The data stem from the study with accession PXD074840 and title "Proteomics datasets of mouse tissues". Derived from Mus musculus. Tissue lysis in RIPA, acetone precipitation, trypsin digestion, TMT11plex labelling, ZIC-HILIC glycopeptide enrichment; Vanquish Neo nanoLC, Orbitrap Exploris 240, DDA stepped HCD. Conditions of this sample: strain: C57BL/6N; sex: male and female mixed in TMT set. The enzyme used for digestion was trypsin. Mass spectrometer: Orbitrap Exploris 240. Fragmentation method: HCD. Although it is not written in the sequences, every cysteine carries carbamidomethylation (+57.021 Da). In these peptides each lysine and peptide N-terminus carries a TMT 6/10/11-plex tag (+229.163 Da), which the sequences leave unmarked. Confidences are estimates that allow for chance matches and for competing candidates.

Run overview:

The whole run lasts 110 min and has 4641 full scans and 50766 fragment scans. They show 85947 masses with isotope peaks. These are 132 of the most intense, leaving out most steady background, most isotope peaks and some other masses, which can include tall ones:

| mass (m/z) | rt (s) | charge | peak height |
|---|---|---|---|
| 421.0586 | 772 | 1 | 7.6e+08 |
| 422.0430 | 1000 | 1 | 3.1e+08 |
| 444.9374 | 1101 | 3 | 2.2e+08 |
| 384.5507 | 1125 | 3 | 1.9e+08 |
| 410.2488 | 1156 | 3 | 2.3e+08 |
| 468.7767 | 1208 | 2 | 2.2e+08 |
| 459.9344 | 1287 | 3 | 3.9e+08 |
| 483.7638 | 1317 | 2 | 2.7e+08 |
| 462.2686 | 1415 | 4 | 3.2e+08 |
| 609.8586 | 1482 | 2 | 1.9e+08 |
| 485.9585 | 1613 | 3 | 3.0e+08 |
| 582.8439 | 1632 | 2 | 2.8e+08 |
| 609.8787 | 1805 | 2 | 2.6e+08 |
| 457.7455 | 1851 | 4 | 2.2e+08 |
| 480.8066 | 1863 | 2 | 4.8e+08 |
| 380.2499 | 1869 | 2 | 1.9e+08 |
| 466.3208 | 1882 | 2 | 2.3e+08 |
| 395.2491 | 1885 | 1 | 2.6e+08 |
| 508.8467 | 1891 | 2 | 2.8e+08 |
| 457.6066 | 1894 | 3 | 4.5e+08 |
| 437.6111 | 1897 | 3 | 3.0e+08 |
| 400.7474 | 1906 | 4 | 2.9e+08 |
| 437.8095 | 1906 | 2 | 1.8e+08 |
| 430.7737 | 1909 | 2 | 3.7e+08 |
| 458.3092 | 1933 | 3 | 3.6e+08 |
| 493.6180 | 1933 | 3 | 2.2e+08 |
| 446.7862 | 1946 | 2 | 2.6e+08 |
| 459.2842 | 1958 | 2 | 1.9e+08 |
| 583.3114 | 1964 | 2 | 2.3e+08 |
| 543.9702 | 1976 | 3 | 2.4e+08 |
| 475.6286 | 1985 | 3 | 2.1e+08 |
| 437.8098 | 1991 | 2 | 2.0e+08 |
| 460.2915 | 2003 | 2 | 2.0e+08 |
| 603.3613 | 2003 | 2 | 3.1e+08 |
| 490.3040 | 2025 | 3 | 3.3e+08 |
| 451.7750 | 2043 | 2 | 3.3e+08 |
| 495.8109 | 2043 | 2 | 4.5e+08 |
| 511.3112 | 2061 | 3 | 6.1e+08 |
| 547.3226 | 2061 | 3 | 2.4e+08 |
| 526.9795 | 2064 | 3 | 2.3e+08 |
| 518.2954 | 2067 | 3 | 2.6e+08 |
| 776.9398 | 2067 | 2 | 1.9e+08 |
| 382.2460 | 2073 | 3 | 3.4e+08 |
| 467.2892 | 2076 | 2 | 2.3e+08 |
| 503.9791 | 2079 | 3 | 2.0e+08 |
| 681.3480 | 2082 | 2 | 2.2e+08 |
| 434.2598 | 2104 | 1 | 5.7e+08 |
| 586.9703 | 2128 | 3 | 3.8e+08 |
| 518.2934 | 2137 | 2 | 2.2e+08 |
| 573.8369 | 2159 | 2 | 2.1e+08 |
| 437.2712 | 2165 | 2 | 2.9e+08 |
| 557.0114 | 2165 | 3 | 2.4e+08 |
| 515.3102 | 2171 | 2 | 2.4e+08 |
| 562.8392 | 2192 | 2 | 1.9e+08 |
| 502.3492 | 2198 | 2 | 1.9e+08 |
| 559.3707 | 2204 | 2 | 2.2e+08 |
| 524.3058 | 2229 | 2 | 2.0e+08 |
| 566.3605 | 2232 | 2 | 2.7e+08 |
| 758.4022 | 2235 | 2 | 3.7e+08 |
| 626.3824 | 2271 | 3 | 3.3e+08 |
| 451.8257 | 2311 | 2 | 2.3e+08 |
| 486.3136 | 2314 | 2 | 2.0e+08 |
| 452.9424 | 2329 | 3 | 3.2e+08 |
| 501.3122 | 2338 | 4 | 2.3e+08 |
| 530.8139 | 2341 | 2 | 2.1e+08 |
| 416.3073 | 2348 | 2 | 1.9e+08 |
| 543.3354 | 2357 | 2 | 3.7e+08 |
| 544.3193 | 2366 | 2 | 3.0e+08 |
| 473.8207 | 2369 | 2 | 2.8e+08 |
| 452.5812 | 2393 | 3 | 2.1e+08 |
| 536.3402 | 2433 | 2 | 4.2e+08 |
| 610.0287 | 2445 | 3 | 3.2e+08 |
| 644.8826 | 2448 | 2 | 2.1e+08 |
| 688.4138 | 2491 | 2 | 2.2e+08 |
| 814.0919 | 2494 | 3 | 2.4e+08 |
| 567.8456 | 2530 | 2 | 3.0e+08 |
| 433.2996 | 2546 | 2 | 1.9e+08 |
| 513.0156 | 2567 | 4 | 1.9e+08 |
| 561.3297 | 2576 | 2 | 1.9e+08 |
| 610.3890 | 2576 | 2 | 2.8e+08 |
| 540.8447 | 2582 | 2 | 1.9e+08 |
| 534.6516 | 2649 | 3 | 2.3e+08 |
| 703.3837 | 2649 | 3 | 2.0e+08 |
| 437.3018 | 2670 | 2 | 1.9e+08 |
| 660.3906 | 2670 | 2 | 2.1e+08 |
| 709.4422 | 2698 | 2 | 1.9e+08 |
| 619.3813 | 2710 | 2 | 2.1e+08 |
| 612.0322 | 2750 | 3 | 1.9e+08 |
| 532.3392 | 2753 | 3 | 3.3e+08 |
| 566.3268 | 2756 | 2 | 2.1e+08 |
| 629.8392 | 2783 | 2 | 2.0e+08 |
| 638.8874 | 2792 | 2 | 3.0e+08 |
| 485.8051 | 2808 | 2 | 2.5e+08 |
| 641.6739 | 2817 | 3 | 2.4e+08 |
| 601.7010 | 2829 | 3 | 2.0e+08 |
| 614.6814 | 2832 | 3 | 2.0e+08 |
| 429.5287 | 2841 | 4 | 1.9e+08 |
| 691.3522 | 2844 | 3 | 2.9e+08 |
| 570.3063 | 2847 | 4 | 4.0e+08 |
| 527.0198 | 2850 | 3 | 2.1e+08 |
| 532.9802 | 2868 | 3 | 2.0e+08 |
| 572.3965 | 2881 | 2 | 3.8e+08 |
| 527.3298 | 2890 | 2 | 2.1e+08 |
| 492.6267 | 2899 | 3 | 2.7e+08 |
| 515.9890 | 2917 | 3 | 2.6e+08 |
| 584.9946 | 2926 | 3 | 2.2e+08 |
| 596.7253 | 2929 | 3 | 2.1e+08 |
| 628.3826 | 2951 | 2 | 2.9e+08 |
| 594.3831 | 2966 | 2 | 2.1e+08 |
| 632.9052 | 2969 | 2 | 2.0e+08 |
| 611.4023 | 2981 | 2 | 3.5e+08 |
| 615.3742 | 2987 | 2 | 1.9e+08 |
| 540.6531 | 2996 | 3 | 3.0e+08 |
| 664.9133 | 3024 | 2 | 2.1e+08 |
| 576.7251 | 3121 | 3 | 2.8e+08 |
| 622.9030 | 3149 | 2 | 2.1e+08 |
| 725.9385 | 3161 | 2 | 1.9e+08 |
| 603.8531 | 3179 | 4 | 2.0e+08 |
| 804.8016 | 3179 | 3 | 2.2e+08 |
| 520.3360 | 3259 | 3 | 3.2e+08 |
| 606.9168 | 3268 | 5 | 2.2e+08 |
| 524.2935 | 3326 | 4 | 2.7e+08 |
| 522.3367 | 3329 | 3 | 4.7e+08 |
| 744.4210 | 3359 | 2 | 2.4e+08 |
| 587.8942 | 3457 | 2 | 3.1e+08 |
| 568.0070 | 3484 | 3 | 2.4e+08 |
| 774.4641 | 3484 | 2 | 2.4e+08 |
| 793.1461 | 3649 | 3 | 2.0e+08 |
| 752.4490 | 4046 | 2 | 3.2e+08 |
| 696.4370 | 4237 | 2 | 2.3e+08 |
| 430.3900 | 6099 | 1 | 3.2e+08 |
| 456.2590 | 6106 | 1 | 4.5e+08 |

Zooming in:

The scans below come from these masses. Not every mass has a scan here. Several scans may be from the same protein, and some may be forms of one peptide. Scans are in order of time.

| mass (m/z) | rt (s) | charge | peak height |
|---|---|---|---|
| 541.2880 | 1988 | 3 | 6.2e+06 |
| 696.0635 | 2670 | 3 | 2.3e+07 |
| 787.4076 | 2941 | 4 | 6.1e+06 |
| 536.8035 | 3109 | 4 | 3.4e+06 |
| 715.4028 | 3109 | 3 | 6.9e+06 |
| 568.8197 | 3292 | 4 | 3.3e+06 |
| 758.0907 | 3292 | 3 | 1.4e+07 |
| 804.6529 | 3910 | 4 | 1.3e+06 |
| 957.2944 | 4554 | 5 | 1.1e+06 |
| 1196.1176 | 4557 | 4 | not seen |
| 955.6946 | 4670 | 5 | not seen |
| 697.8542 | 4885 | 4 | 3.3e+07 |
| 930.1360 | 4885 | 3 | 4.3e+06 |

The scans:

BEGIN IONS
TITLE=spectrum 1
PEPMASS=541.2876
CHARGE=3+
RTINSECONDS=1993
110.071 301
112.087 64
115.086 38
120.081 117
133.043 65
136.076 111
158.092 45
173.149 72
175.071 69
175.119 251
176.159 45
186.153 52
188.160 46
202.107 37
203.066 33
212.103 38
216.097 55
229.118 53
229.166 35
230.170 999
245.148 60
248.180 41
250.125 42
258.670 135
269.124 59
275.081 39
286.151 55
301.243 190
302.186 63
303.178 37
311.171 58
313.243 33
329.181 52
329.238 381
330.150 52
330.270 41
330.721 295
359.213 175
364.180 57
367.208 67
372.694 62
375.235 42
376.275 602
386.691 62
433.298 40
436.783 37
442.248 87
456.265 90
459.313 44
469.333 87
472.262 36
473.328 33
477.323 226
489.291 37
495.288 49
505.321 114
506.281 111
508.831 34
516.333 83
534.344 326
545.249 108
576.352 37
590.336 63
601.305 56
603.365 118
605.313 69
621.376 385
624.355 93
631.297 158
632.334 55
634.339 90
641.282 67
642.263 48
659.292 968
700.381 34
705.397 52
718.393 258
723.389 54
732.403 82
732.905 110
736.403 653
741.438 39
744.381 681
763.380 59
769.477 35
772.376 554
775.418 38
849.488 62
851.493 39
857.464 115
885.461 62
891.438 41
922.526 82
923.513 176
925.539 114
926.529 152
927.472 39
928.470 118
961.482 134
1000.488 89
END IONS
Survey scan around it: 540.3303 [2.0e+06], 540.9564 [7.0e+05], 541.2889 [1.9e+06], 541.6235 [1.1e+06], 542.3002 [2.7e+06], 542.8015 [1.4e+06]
Peak assignments:
175.119 → y1 +R
489.291 → y4 +SAR
245.148 → y4^2+
359.213 → b1 +E
506.281 → b2 +F
634.339 → b3 +Q
763.380 → b4 +E
891.438 → b5 +Q
158.092 → y1-NH3
472.262 → y4-NH3
601.305 → y5-NH3
112.087 → immonium R-NH3
120.081 → immonium F
230.170 → intact tag
Candidate sequences:
* EFQEQLESARR, 90%
Protein: Methylcrotonoyl-CoA carboxylase subunit alpha, mitochondrial (Mccc1, Q99MR8)

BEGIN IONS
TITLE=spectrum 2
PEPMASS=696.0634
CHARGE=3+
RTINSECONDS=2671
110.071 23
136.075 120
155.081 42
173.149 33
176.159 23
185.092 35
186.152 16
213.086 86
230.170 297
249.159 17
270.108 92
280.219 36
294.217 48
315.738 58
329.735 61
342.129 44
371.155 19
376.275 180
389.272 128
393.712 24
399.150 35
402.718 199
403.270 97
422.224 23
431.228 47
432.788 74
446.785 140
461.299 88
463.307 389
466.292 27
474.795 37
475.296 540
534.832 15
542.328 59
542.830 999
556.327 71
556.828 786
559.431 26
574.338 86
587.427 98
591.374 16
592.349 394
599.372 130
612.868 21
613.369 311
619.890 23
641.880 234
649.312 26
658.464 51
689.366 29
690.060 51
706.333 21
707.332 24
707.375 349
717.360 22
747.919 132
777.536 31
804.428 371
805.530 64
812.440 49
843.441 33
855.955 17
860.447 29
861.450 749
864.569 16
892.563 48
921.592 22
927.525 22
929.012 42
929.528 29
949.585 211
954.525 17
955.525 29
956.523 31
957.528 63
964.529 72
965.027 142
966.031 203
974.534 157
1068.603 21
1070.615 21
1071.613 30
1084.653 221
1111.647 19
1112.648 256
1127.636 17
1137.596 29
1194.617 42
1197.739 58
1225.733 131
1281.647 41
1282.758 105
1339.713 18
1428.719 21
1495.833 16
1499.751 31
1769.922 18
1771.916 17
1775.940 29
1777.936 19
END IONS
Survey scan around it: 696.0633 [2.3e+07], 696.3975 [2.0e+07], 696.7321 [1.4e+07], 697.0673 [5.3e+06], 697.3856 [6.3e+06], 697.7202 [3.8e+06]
Peak assignments:
376.275 → y1 +K
463.307 → y2 +S
592.349 → y3 +E
707.375 → y4 +D
804.428 → y5 +P
402.718 → y5^2+
861.450 → y6 +G
431.228 → y6^2+
974.534 → y7 +L
1137.596 → y8 +Y
1194.617 → y9 +G
1281.647 → y10 +S
1428.719 → y11 +F
1499.751 → y12 +A
587.427 → b1 +K
294.217 → b1^2+
658.464 → b2 +A
329.735 → b2^2+
805.530 → b3 +F
403.270 → b3^2+
892.563 → b4 +S
446.785 → b4^2+
949.585 → b5 +G
475.296 → b5^2+
1112.648 → b6 +Y
556.828 → b6^2+
1225.733 → b7 +L
613.369 → b7^2+
1282.758 → b8 +G
641.880 → b8^2+
747.919 → b10^2+ +PD
812.440 → b11^2+ +E
855.955 → b12^2+ +S
574.338 → y3-H2O
689.366 → y4-H2O
393.712 → y5-H2O^2+
843.441 → y6-H2O
422.224 → y6-H2O^2+
956.523 → y7-H2O
466.292 → b5-H2O^2+
559.431 → a1
777.536 → a3
864.569 → a4
921.592 → a5
1084.653 → a6
1197.739 → a7
690.060 → precursor-H2O^3+
155.081 → GP internal
185.092 → PD-CO internal
213.086 → PD internal
270.108 → GPD internal
342.129 → PDE internal
399.150 → GPDE internal
136.075 → immonium Y
230.170 → intact tag
Candidate sequences:
* KAFSGYLGPDESK, 99%
Protein: S-formylglutathione hydrolase (Esd, Q9R0P3)

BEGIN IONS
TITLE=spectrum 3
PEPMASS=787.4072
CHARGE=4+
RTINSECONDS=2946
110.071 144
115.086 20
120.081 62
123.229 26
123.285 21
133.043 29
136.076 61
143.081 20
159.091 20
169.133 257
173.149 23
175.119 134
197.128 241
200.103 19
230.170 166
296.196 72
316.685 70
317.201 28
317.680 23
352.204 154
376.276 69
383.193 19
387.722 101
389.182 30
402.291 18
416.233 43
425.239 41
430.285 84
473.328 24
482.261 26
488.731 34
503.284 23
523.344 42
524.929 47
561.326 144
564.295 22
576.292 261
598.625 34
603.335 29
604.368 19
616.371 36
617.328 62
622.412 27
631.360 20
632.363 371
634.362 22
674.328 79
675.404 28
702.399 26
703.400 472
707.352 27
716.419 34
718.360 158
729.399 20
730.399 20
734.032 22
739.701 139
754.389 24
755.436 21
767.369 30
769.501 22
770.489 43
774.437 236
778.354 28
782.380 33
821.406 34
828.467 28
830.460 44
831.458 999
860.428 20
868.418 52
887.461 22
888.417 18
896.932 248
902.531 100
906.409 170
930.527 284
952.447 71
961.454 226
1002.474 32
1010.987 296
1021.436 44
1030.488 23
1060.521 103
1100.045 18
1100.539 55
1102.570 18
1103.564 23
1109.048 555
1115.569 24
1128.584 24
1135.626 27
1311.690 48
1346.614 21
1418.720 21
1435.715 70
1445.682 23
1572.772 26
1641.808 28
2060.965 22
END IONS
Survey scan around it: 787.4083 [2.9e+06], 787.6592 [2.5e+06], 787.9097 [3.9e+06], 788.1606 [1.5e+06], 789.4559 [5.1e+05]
Peak assignments:
175.119 → y1 +R
576.292 → y4 +QCL
778.354 → y6 +SD
906.409 → y7 +Q
1021.436 → y8 +D
1435.715 → y10 +GK
718.360 → y10^2+
1572.772 → y11 +H
524.929 → y11^3+
868.418 → y12^2+ +Y
896.932 → y13^2+ +G
961.454 → y14^2+ +E
1010.987 → y15^2+ +V
674.328 → y15^3+
1060.521 → y16^2+ +V
707.352 → y16^3+
1109.048 → y17^2+ +P
739.701 → y17^3+
317.201 → b1 +S
430.285 → b2 +I
561.326 → b3 +M
632.363 → b4 +A
703.400 → b5 +A
774.437 → b6 +A
831.458 → b7 +G
930.527 → b8 +V
952.447 → y14-H2O^2+
1002.474 → y15-NH3^2+
1100.045 → y17-H2O^2+
1100.539 → y17-NH3^2+
402.291 → a2
604.368 → a4
675.404 → a5
902.531 → a8
115.086 → AA-CO internal
143.081 → AA internal
169.133 → VP-CO internal
197.128 → VP internal
200.103 → AAG internal
296.196 → VPV internal
425.239 → PVVE internal
482.261 → PVVEG internal
110.071 → immonium H
133.043 → immonium C(cam)
136.076 → immonium Y
230.170 → intact tag
Candidate sequences:
* SIMAAAGVPVVEGYHGKDQSDQCLR, 99%
Protein: Methylcrotonoyl-CoA carboxylase subunit alpha, mitochondrial (Mccc1, Q99MR8)

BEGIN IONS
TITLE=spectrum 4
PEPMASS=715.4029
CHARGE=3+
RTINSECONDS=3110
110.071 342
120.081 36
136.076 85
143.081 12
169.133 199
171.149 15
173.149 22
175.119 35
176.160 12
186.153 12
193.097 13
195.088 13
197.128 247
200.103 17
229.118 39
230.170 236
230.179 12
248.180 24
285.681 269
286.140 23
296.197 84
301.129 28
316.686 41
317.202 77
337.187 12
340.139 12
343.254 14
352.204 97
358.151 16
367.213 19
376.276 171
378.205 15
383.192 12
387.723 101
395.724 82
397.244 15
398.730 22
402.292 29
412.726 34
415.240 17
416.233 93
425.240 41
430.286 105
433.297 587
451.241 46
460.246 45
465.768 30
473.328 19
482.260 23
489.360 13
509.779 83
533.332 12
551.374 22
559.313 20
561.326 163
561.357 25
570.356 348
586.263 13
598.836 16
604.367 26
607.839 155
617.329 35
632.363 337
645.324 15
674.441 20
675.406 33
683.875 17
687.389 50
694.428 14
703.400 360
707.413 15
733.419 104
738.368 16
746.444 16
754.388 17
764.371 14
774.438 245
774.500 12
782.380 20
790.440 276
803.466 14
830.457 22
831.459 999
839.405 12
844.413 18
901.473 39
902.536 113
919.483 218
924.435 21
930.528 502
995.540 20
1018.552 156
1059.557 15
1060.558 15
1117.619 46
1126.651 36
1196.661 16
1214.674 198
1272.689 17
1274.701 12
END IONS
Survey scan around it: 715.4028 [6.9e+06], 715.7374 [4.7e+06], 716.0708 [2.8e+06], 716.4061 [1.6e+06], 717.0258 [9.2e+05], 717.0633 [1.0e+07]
Relative to scan 3, the neutral mass is about 1002.41 Da lighter. The peaks in common include scan 3's b1, b2, b3, b4, b5, b6, b7 and b8. Moved by the same mass, divided by the ion's charge: that scan's y10 to 433.297 (y2 here), y11 to 570.356 (y3 here), y12^2+ to 367.213 (y4^2+ here), y13^2+ to 395.724 (y5^2+ here), y14^2+ to 460.246 (y6^2+ here).
Peak assignments:
376.276 → y1 +K
433.297 → y2 +G
570.356 → y3 +H
285.681 → y3^2+
733.419 → y4 +Y
367.213 → y4^2+
790.440 → y5 +G
395.724 → y5^2+
919.483 → y6 +E
460.246 → y6^2+
1018.552 → y7 +V
509.779 → y7^2+
1117.619 → y8 +V
559.313 → y8^2+
1214.674 → y9 +P
607.839 → y9^2+
317.202 → b1 +S
430.286 → b2 +I
561.326 → b3 +M
632.363 → b4 +A
703.400 → b5 +A
774.438 → b6 +A
831.459 → b7 +G
930.528 → b8 +V
1126.651 → b10 +PV
901.473 → y6-H2O
451.241 → y6-H2O^2+
1196.661 → y9-H2O
598.836 → y9-H2O^2+
402.292 → a2
533.332 → a3
604.367 → a4
675.406 → a5
746.444 → a6
803.466 → a7
902.536 → a8
143.081 → AA internal
169.133 → VP-CO internal
195.088 → HG internal
197.128 → VP internal
200.103 → AAG internal
229.118 → VE internal
286.140 → VEG internal
296.197 → VPV internal
301.129 → YH internal
358.151 → GYH internal
425.240 → PVVE internal
482.260 → PVVEG internal
645.324 → PVVEGY internal
110.071 → immonium H
136.076 → immonium Y
230.170 → intact tag
Candidate sequences:
* SIMAAAGVPVVEGYHGK, 99%
Protein: Methylcrotonoyl-CoA carboxylase subunit alpha, mitochondrial (Mccc1, Q99MR8)

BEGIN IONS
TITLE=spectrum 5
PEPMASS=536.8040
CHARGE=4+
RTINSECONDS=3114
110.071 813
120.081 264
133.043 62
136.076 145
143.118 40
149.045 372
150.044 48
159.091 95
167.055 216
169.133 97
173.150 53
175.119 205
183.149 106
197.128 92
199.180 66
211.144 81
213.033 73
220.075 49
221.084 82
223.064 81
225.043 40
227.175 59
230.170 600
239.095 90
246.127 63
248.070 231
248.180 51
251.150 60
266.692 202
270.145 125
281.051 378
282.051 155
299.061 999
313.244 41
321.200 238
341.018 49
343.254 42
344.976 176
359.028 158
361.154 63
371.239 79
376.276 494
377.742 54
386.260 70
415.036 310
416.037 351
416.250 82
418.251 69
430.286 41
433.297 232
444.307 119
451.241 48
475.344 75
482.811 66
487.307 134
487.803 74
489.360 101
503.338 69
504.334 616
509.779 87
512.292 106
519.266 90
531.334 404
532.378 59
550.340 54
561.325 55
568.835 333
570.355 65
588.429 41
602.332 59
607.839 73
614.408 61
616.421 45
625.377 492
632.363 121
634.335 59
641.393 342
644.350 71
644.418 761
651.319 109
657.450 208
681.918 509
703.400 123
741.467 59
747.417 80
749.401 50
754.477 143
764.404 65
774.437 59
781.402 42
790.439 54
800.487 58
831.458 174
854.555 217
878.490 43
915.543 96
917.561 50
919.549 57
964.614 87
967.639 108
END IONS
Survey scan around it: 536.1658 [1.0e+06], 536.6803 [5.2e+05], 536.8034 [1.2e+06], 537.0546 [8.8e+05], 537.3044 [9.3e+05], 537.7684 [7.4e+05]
Same neutral mass as scan 4, in a different charge state and at about the same time. Recurring here: scan 4's b6, b7, y1, y2, y3, y5, y7^2+ and y9^2+.
Peak assignments:
376.276 → y1 +K
433.297 → y2 +G
570.355 → y3 +H
790.439 → y5 +GY
509.779 → y7^2+ +VE
607.839 → y9^2+ +PV
430.286 → b2 +SI
561.325 → b3 +M
632.363 → b4 +A
703.400 → b5 +A
774.437 → b6 +A
831.458 → b7 +G
451.241 → y6-H2O^2+
110.071 → immonium H
136.076 → immonium Y
230.170 → intact tag
Candidate sequences:
* SIMAAAGVPVVEGYHGK, 99%
Protein: Methylcrotonoyl-CoA carboxylase subunit alpha, mitochondrial (Mccc1, Q99MR8)

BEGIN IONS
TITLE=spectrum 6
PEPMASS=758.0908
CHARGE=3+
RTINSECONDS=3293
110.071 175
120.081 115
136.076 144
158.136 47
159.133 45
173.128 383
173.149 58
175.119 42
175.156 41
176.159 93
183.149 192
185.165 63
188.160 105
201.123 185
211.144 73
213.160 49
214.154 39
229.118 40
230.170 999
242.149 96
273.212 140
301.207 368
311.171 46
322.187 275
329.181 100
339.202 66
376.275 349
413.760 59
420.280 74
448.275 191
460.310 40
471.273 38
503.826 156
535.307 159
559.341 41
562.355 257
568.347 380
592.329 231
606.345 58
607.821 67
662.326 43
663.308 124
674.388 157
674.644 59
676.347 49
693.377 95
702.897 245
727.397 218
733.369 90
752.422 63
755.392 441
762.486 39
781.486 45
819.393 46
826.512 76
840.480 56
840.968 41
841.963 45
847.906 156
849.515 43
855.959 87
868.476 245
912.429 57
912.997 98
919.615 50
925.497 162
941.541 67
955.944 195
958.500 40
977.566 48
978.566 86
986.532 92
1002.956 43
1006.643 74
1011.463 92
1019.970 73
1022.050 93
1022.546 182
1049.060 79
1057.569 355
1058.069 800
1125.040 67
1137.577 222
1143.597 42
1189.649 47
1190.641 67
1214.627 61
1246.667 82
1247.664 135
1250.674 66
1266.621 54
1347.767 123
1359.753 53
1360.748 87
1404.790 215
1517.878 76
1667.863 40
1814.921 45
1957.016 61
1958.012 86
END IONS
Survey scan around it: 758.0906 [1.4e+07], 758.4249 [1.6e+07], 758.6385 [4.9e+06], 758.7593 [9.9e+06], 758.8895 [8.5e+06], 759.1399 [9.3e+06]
Peak assignments:
376.275 → y1 +K
562.355 → y2 +W
919.615 → y3 +K
460.310 → y3^2+
1006.643 → y4 +S
503.826 → y4^2+
568.347 → y5^2+ +E
1347.767 → y7 +PD
674.388 → y7^2+
1404.790 → y8 +G
702.897 → y8^2+
1517.878 → y9 +L
840.968 → y10^2+ +Y
912.997 → y12^2+ +SG
986.532 → y13^2+ +F
301.207 → b1 +A
448.275 → b2 +F
535.307 → b3 +S
592.329 → b4 +G
755.392 → b5 +Y
868.476 → b6 +L
925.497 → b7 +G
1022.546 → b8 +P
1137.577 → b9 +D
1266.621 → b10 +E
855.959 → b12^2+ +SK
559.341 → y5-H2O^2+
273.212 → a1
420.280 → a2
727.397 → a5
840.480 → a6
752.422 → precursor-NH3^3+
120.081 → immonium F
136.076 → immonium Y
230.170 → intact tag
Candidate sequences:
* AFSGYLGPDESKWK, 99%
Protein: S-formylglutathione hydrolase (Esd, Q9R0P3)

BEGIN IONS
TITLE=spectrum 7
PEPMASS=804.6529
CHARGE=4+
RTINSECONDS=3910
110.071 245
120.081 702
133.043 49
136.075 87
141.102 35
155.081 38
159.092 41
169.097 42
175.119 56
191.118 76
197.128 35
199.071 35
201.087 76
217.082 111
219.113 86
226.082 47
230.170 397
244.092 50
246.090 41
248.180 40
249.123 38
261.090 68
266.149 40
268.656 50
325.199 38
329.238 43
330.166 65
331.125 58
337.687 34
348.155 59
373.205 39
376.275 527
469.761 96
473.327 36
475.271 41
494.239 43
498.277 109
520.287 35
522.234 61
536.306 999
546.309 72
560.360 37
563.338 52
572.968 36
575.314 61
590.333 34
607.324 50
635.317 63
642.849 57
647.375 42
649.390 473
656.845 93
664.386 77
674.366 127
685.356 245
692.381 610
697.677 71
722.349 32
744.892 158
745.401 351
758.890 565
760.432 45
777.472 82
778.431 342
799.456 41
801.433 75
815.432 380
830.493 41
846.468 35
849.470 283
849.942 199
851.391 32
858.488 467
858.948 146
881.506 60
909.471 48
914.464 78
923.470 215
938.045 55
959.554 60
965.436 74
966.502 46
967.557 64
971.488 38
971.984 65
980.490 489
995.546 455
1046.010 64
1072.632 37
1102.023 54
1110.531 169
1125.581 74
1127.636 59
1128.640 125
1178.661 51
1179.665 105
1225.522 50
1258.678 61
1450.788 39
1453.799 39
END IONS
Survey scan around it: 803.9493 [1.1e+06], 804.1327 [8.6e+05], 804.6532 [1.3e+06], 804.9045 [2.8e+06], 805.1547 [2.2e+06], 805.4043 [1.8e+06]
Peak assignments:
376.275 → y1 +K
536.306 → y2 +C
268.656 → y2^2+
649.390 → y3 +L
325.199 → y3^2+
778.431 → y4 +E
849.470 → y5 +A
1125.581 → y7 +EF
475.271 → b3 +SSA
546.309 → b4 +A
674.366 → b5 +Q
745.401 → b6 +A
858.488 → b7 +I
995.546 → b8 +H
498.277 → b8^2+
575.314 → b10^2+ +PG
656.845 → b11^2+ +Y
685.356 → b12^2+ +G
758.890 → b13^2+ +F
815.432 → b14^2+ +L
858.948 → b15^2+ +S
923.470 → b16^2+ +E
980.490 → b17^2+ +N
1046.010 → b18^2+ +M
1110.531 → b19^2+ +E
849.942 → b15-H2O^2+
971.488 → b17-H2O^2+
971.984 → b17-NH3^2+
1102.023 → b19-NH3^2+
830.493 → a7
967.557 → a8
155.081 → PG internal
191.118 → FA-CO internal
199.071 → SE-H2O internal
201.087 → AE internal
217.082 → SE internal
219.113 → FA internal
226.082 → EN-H2O internal
244.092 → EN internal
246.090 → NM internal
261.090 → ME internal
330.166 → LSE internal
331.125 → SEN internal
348.155 → EFA internal
522.234 → PGYGF internal
635.317 → PGYGFL internal
110.071 → immonium H
120.081 → immonium F
133.043 → immonium C(cam)
136.075 → immonium Y
230.170 → intact tag
Candidate sequences:
* SSAAQAIHPGYGFLSENMEFAELCK, 99%
Protein: Methylcrotonoyl-CoA carboxylase subunit alpha, mitochondrial (Mccc1, Q99MR8)

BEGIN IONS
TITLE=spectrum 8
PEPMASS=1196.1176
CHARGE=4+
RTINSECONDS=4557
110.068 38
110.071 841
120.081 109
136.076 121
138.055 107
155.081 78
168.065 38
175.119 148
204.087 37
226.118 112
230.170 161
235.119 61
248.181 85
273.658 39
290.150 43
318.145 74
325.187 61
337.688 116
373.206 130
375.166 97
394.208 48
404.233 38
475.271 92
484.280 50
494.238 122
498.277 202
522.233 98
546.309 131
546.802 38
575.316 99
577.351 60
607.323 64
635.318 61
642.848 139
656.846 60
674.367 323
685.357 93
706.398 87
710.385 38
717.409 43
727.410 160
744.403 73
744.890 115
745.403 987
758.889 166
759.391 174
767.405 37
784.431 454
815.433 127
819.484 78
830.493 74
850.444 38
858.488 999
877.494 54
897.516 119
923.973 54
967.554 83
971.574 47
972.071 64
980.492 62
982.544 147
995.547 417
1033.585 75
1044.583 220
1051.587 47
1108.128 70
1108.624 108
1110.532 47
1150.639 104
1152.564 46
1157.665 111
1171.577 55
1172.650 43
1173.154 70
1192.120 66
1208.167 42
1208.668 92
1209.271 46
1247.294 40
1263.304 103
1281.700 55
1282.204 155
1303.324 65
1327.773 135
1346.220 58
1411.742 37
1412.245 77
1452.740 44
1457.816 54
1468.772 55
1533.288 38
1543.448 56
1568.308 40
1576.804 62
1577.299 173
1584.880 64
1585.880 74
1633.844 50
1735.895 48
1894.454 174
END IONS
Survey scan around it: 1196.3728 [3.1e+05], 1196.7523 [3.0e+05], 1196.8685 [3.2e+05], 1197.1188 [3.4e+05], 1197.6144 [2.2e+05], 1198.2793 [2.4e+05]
Against scan 7, the neutral mass is about 1565.86 Da heavier. Recurring here: that scan's b8^2+, b10^2+, b11^2+, b12^2+, b13^2+, b14^2+, b17^2+ and b19^2+. Shifted by that mass, divided by the ion's charge: scan 7's y2^2+ to 1051.587 (y17^2+ here), y3^2+ to 1108.128 (y18^2+ here).
Peak assignments:
175.119 → y1 +R
727.410 → y7
784.431 → y8 +G
897.516 → y9 +I
1044.583 → y10 +F
1157.665 → y11 +I
1327.773 → y13 +GI
1584.880 → y15 +QE
971.574 → y16^2+ +K
1051.587 → y17^2+ +C
1108.128 → y18^2+ +L
1172.650 → y19^2+ +E
1208.167 → y20^2+ +A
1281.700 → y21^2+ +F
1346.220 → y22^2+ +E
1411.742 → y23^2+ +M
1468.772 → y24^2+ +N
1533.288 → y25^2+ +E
1576.804 → y26^2+ +S
404.233 → b2 +SS
475.271 → b3 +A
546.309 → b4 +A
674.367 → b5 +Q
745.403 → b6 +A
858.488 → b7 +I
995.547 → b8 +H
498.277 → b8^2+
546.802 → b9^2+ +P
575.316 → b10^2+ +G
656.846 → b11^2+ +Y
685.357 → b12^2+ +G
758.889 → b13^2+ +F
815.433 → b14^2+ +L
980.492 → b17^2+ +SEN
1110.532 → b19^2+ +ME
710.385 → y7-NH3
767.405 → y8-NH3
717.409 → a6
830.493 → a7
967.554 → a8
155.081 → PG internal
235.119 → HP internal
318.145 → PGY internal
375.166 → PGYG internal
522.233 → PGYGF internal
635.318 → PGYGFL internal
110.071 → immonium H
120.081 → immonium F
136.076 → immonium Y
230.170 → intact tag
759.391 → b13^2+ 13C
972.071 → y16^2+ 13C
1108.624 → y18^2+ 13C
1173.154 → y19^2+ 13C
1208.668 → y20^2+ 13C
1282.204 → y21^2+ 13C
1412.245 → y23^2+ 13C
1577.299 → y26^2+ 13C
1585.880 → y15 13C
Candidate sequences:
* SSAAQAIHPGYGFLSENMEFAELCKQEGIIFIGPPSSAIR, 99%
Protein: Methylcrotonoyl-CoA carboxylase subunit alpha, mitochondrial (Mccc1, Q99MR8)

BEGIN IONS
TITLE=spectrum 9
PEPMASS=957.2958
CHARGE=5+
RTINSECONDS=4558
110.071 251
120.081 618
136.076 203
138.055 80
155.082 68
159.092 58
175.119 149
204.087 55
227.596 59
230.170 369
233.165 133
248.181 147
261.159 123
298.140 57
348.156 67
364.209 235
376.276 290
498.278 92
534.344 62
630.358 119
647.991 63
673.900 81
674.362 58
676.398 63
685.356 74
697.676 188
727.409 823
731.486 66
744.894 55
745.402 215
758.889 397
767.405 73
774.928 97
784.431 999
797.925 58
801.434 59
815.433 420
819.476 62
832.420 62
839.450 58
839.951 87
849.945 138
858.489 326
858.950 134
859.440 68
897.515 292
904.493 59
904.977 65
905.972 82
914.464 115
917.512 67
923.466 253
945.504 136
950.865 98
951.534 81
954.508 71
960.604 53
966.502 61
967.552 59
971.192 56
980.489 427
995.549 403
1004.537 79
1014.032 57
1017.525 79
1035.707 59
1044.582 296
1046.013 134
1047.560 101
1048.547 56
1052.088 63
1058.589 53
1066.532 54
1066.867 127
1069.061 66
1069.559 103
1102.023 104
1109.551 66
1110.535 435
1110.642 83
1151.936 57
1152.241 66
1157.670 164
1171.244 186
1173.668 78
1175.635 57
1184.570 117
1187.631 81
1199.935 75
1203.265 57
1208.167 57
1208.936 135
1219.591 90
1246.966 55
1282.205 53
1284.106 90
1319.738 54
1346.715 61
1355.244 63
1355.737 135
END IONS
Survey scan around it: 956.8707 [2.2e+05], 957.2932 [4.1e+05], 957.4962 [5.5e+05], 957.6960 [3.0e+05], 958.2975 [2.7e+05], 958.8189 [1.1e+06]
Peak assignments:
175.119 → y1 +R
630.358 → y6
727.409 → y7 +P
364.209 → y7^2+
784.431 → y8 +G
897.515 → y9 +I
1044.582 → y10 +F
1157.670 → y11 +I
1208.167 → y20^2+
674.362 → b5
745.402 → b6 +A
858.489 → b7 +I
995.549 → b8 +H
498.278 → b8^2+
685.356 → b12^2+
758.889 → b13^2+ +F
815.433 → b14^2+ +L
858.950 → b15^2+ +S
923.466 → b16^2+ +E
980.489 → b17^2+ +N
1046.013 → b18^2+ +M
1110.535 → b19^2+ +E
1219.591 → b21^2+ +FA
1284.106 → b22^2+ +E
1066.532 → b25^3+ +LCK
1152.241 → b27^3+ +QE
1171.244 → b28^3+ +G
1208.936 → b29^3+ +I
767.405 → y8-NH3
849.945 → b15-H2O^2+
914.464 → b16-H2O^2+
1102.023 → b19-NH3^2+
967.552 → a8
155.082 → PG internal
233.165 → FL-CO internal
261.159 → FL internal
348.156 → EFA internal
110.071 → immonium H
120.081 → immonium F
136.076 → immonium Y
230.170 → intact tag
1066.867 → b25^3+ 13C
Candidate sequences:
* SSAAQAIHPGYGFLSENMEFAELCKQEGIIFIGPPSSAIR selected as M+1, 98%
Protein: Methylcrotonoyl-CoA carboxylase subunit alpha, mitochondrial (Mccc1, Q99MR8)

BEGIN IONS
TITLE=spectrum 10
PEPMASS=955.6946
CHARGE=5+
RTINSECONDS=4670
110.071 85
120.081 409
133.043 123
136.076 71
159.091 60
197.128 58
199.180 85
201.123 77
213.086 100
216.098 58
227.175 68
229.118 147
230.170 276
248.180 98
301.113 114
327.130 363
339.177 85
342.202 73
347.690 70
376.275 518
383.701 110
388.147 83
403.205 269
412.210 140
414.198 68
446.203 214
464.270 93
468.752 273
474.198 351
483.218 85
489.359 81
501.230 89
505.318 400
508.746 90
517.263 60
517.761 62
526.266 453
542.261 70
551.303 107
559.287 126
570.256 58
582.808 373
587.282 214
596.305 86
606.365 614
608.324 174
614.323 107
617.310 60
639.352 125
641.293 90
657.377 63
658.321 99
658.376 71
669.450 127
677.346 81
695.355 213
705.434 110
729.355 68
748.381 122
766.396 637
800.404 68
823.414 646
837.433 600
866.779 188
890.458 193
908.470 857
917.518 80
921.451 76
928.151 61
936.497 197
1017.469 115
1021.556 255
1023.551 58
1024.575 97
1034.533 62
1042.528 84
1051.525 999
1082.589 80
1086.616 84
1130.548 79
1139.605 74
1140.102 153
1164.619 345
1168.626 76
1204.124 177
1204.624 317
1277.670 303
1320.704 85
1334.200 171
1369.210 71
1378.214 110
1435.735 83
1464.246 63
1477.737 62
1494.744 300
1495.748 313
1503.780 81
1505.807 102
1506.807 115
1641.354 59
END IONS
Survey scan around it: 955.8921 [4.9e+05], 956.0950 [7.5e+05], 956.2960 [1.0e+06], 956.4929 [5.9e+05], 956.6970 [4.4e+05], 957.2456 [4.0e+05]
Peak assignments:
376.275 → y1 +K
505.318 → y2 +E
606.365 → y3 +T
766.396 → y4 +C
383.701 → y4^2+
837.433 → y5 +A
908.470 → y6 +A
1021.556 → y7 +I
1168.626 → y8 +F
1494.744 → y11 +PDN
464.270 → b2 +AY
551.303 → b3 +S
608.324 → b4 +G
695.355 → b5 +S
823.414 → b6 +Q
936.497 → b7 +I
1051.525 → b8 +D
1164.619 → b9 +I
1505.807 → b12 +LID
1024.575 → b15^2+ +QGK
1139.605 → b17^2+ +DD
1204.124 → b18^2+ +E
1334.200 → b20^2+ +FL
748.381 → y4-H2O
890.458 → y6-H2O
677.346 → b5-H2O
1369.210 → b21-NH3^2+
199.180 → IL-CO internal
201.123 → LS internal
213.086 → PD internal
216.098 → SQ internal
227.175 → IL internal
229.118 → ID internal
301.113 → DQG internal
327.130 → PDN internal
342.202 → IDI internal
388.147 → SN(deam)GQ internal
414.198 → IDQG internal
474.198 → PDNF internal
587.282 → PDNFI internal
658.321 → PDNFIA internal
658.376 → DQGK internal
120.081 → immonium F
133.043 → immonium C(cam)
136.076 → immonium Y
230.170 → intact tag
1140.102 → b17^2+ 13C
1204.624 → b18^2+ 13C
1495.748 → y11 13C
1506.807 → b12 13C
Candidate sequences:
* AYSGSQIDILIDQGKDDEFLSN(deam)GQLLPDNFIAACTEK, 75%
* AYSGSQIDILIDQGKDDEFLSNGQLLPDNFIAACTEK selected as M+1, 5%
Protein: S-formylglutathione hydrolase (Esd, Q9R0P3), if the peptide is right

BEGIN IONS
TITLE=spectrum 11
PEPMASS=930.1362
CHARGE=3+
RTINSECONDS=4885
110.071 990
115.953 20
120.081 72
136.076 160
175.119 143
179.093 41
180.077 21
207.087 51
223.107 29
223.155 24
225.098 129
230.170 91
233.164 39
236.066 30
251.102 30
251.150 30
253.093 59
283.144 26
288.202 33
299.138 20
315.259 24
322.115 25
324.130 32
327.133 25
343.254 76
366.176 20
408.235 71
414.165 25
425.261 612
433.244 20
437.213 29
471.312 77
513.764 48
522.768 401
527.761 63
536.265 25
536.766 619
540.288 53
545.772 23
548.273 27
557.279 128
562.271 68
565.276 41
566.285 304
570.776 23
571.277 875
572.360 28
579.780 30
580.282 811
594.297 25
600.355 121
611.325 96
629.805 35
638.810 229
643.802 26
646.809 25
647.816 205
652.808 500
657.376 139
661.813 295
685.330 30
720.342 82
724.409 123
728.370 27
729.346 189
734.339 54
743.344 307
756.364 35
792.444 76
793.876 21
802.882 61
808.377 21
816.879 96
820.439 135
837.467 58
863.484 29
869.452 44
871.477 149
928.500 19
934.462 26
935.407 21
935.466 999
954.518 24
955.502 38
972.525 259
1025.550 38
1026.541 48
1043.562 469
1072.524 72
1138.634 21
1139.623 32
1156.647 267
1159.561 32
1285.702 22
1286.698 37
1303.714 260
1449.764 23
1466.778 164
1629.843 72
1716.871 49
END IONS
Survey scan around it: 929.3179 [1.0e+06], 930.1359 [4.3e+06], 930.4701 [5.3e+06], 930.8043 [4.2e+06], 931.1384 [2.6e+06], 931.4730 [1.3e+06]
Peak assignments:
175.119 → y1 +R
288.202 → y2 +I
425.261 → y3 +H
540.288 → y4 +D
611.325 → y5 +A
724.409 → y6 +I
871.477 → y7 +F
972.525 → y8 +T
1043.562 → y9 +A
1156.647 → y10 +I
1303.714 → y11 +F
1466.778 → y12 +Y
1629.843 → y13 +Y
1716.871 → y14 +S
343.254 → b1 +L
471.312 → b2 +Q
600.355 → b3 +E
657.376 → b4 +G
820.439 → b5 +Y
935.466 → b6 +D
1072.524 → b7 +H
536.766 → b7^2+
1159.561 → b8 +S
580.282 → b8^2+
661.813 → b9^2+ +Y
743.344 → b10^2+ +Y
816.879 → b11^2+ +F
408.235 → y3-NH3
594.297 → y5-NH3
954.518 → y8-H2O
955.502 → y8-NH3
1025.550 → y9-H2O
1026.541 → y9-NH3
1138.634 → y10-H2O
1139.623 → y10-NH3
1285.702 → y11-H2O
1286.698 → y11-NH3
527.761 → b7-H2O^2+
571.277 → b8-H2O^2+
652.808 → b9-H2O^2+
734.339 → b10-H2O^2+
315.259 → a1
572.360 → a3
792.444 → a5
207.087 → HS-H2O internal
223.107 → SY-CO internal
223.155 → HI-CO internal
225.098 → HS internal
251.102 → SY internal
251.150 → HI internal
253.093 → DH internal
299.138 → YY-CO internal
324.130 → ADH internal
327.133 → YY internal
366.176 → DHI internal
414.165 → SYY internal
433.244 → FIAT internal
437.213 → IADH internal
110.071 → immonium H
120.081 → immonium F
136.076 → immonium Y
230.170 → intact tag
Candidate sequences:
* LQEGYDHSYYFIATFIADHIR, 99%
Protein: S-formylglutathione hydrolase (Esd, Q9R0P3)

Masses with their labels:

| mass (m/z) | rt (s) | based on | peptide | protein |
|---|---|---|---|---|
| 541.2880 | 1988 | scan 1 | EFQEQLESARR | Mccc1 |
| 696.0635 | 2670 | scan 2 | KAFSGYLGPDESK | Esd |
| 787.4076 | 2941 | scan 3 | SIMAAAGVPVVEGYHGKDQSDQCLR | Mccc1 |
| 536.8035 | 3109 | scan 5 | SIMAAAGVPVVEGYHGK | Mccc1 |
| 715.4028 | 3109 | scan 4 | SIMAAAGVPVVEGYHGK | Mccc1 |
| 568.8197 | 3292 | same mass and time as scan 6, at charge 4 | AFSGYLGPDESKWK | Esd |
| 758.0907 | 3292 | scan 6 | AFSGYLGPDESKWK | Esd |
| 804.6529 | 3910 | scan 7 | SSAAQAIHPGYGFLSENMEFAELCK | Mccc1 |
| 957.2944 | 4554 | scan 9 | SSAAQAIHPGYGFLSENMEFAELCKQEGIIFIGPPSSAIR selected as M+1 | Mccc1 |
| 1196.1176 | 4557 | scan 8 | SSAAQAIHPGYGFLSENMEFAELCKQEGIIFIGPPSSAIR | Mccc1 |
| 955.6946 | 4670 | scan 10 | AYSGSQIDILIDQGKDDEFLSN(deam)GQLLPDNFIAACTEK (uncertain) | Esd, if the peptide is right |
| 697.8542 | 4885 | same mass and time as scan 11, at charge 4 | LQEGYDHSYYFIATFIADHIR | Esd |
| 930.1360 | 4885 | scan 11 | LQEGYDHSYYFIATFIADHIR | Esd |

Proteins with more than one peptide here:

- Scans 1, 3, 4, 5, 7, 8 and 9: 5 peptides of Methylcrotonoyl-CoA carboxylase subunit alpha, mitochondrial (Mccc1, Q99MR8). These scans cover residues 115-154, 164-188 and 219-229 of its 717 residues.
- Scans 2, 6 and 11: 3 peptides of S-formylglutathione hydrolase (Esd, Q9R0P3). These scans cover residues 186-200 and 254-274 of its 282 residues. Scan 10 may belong here too.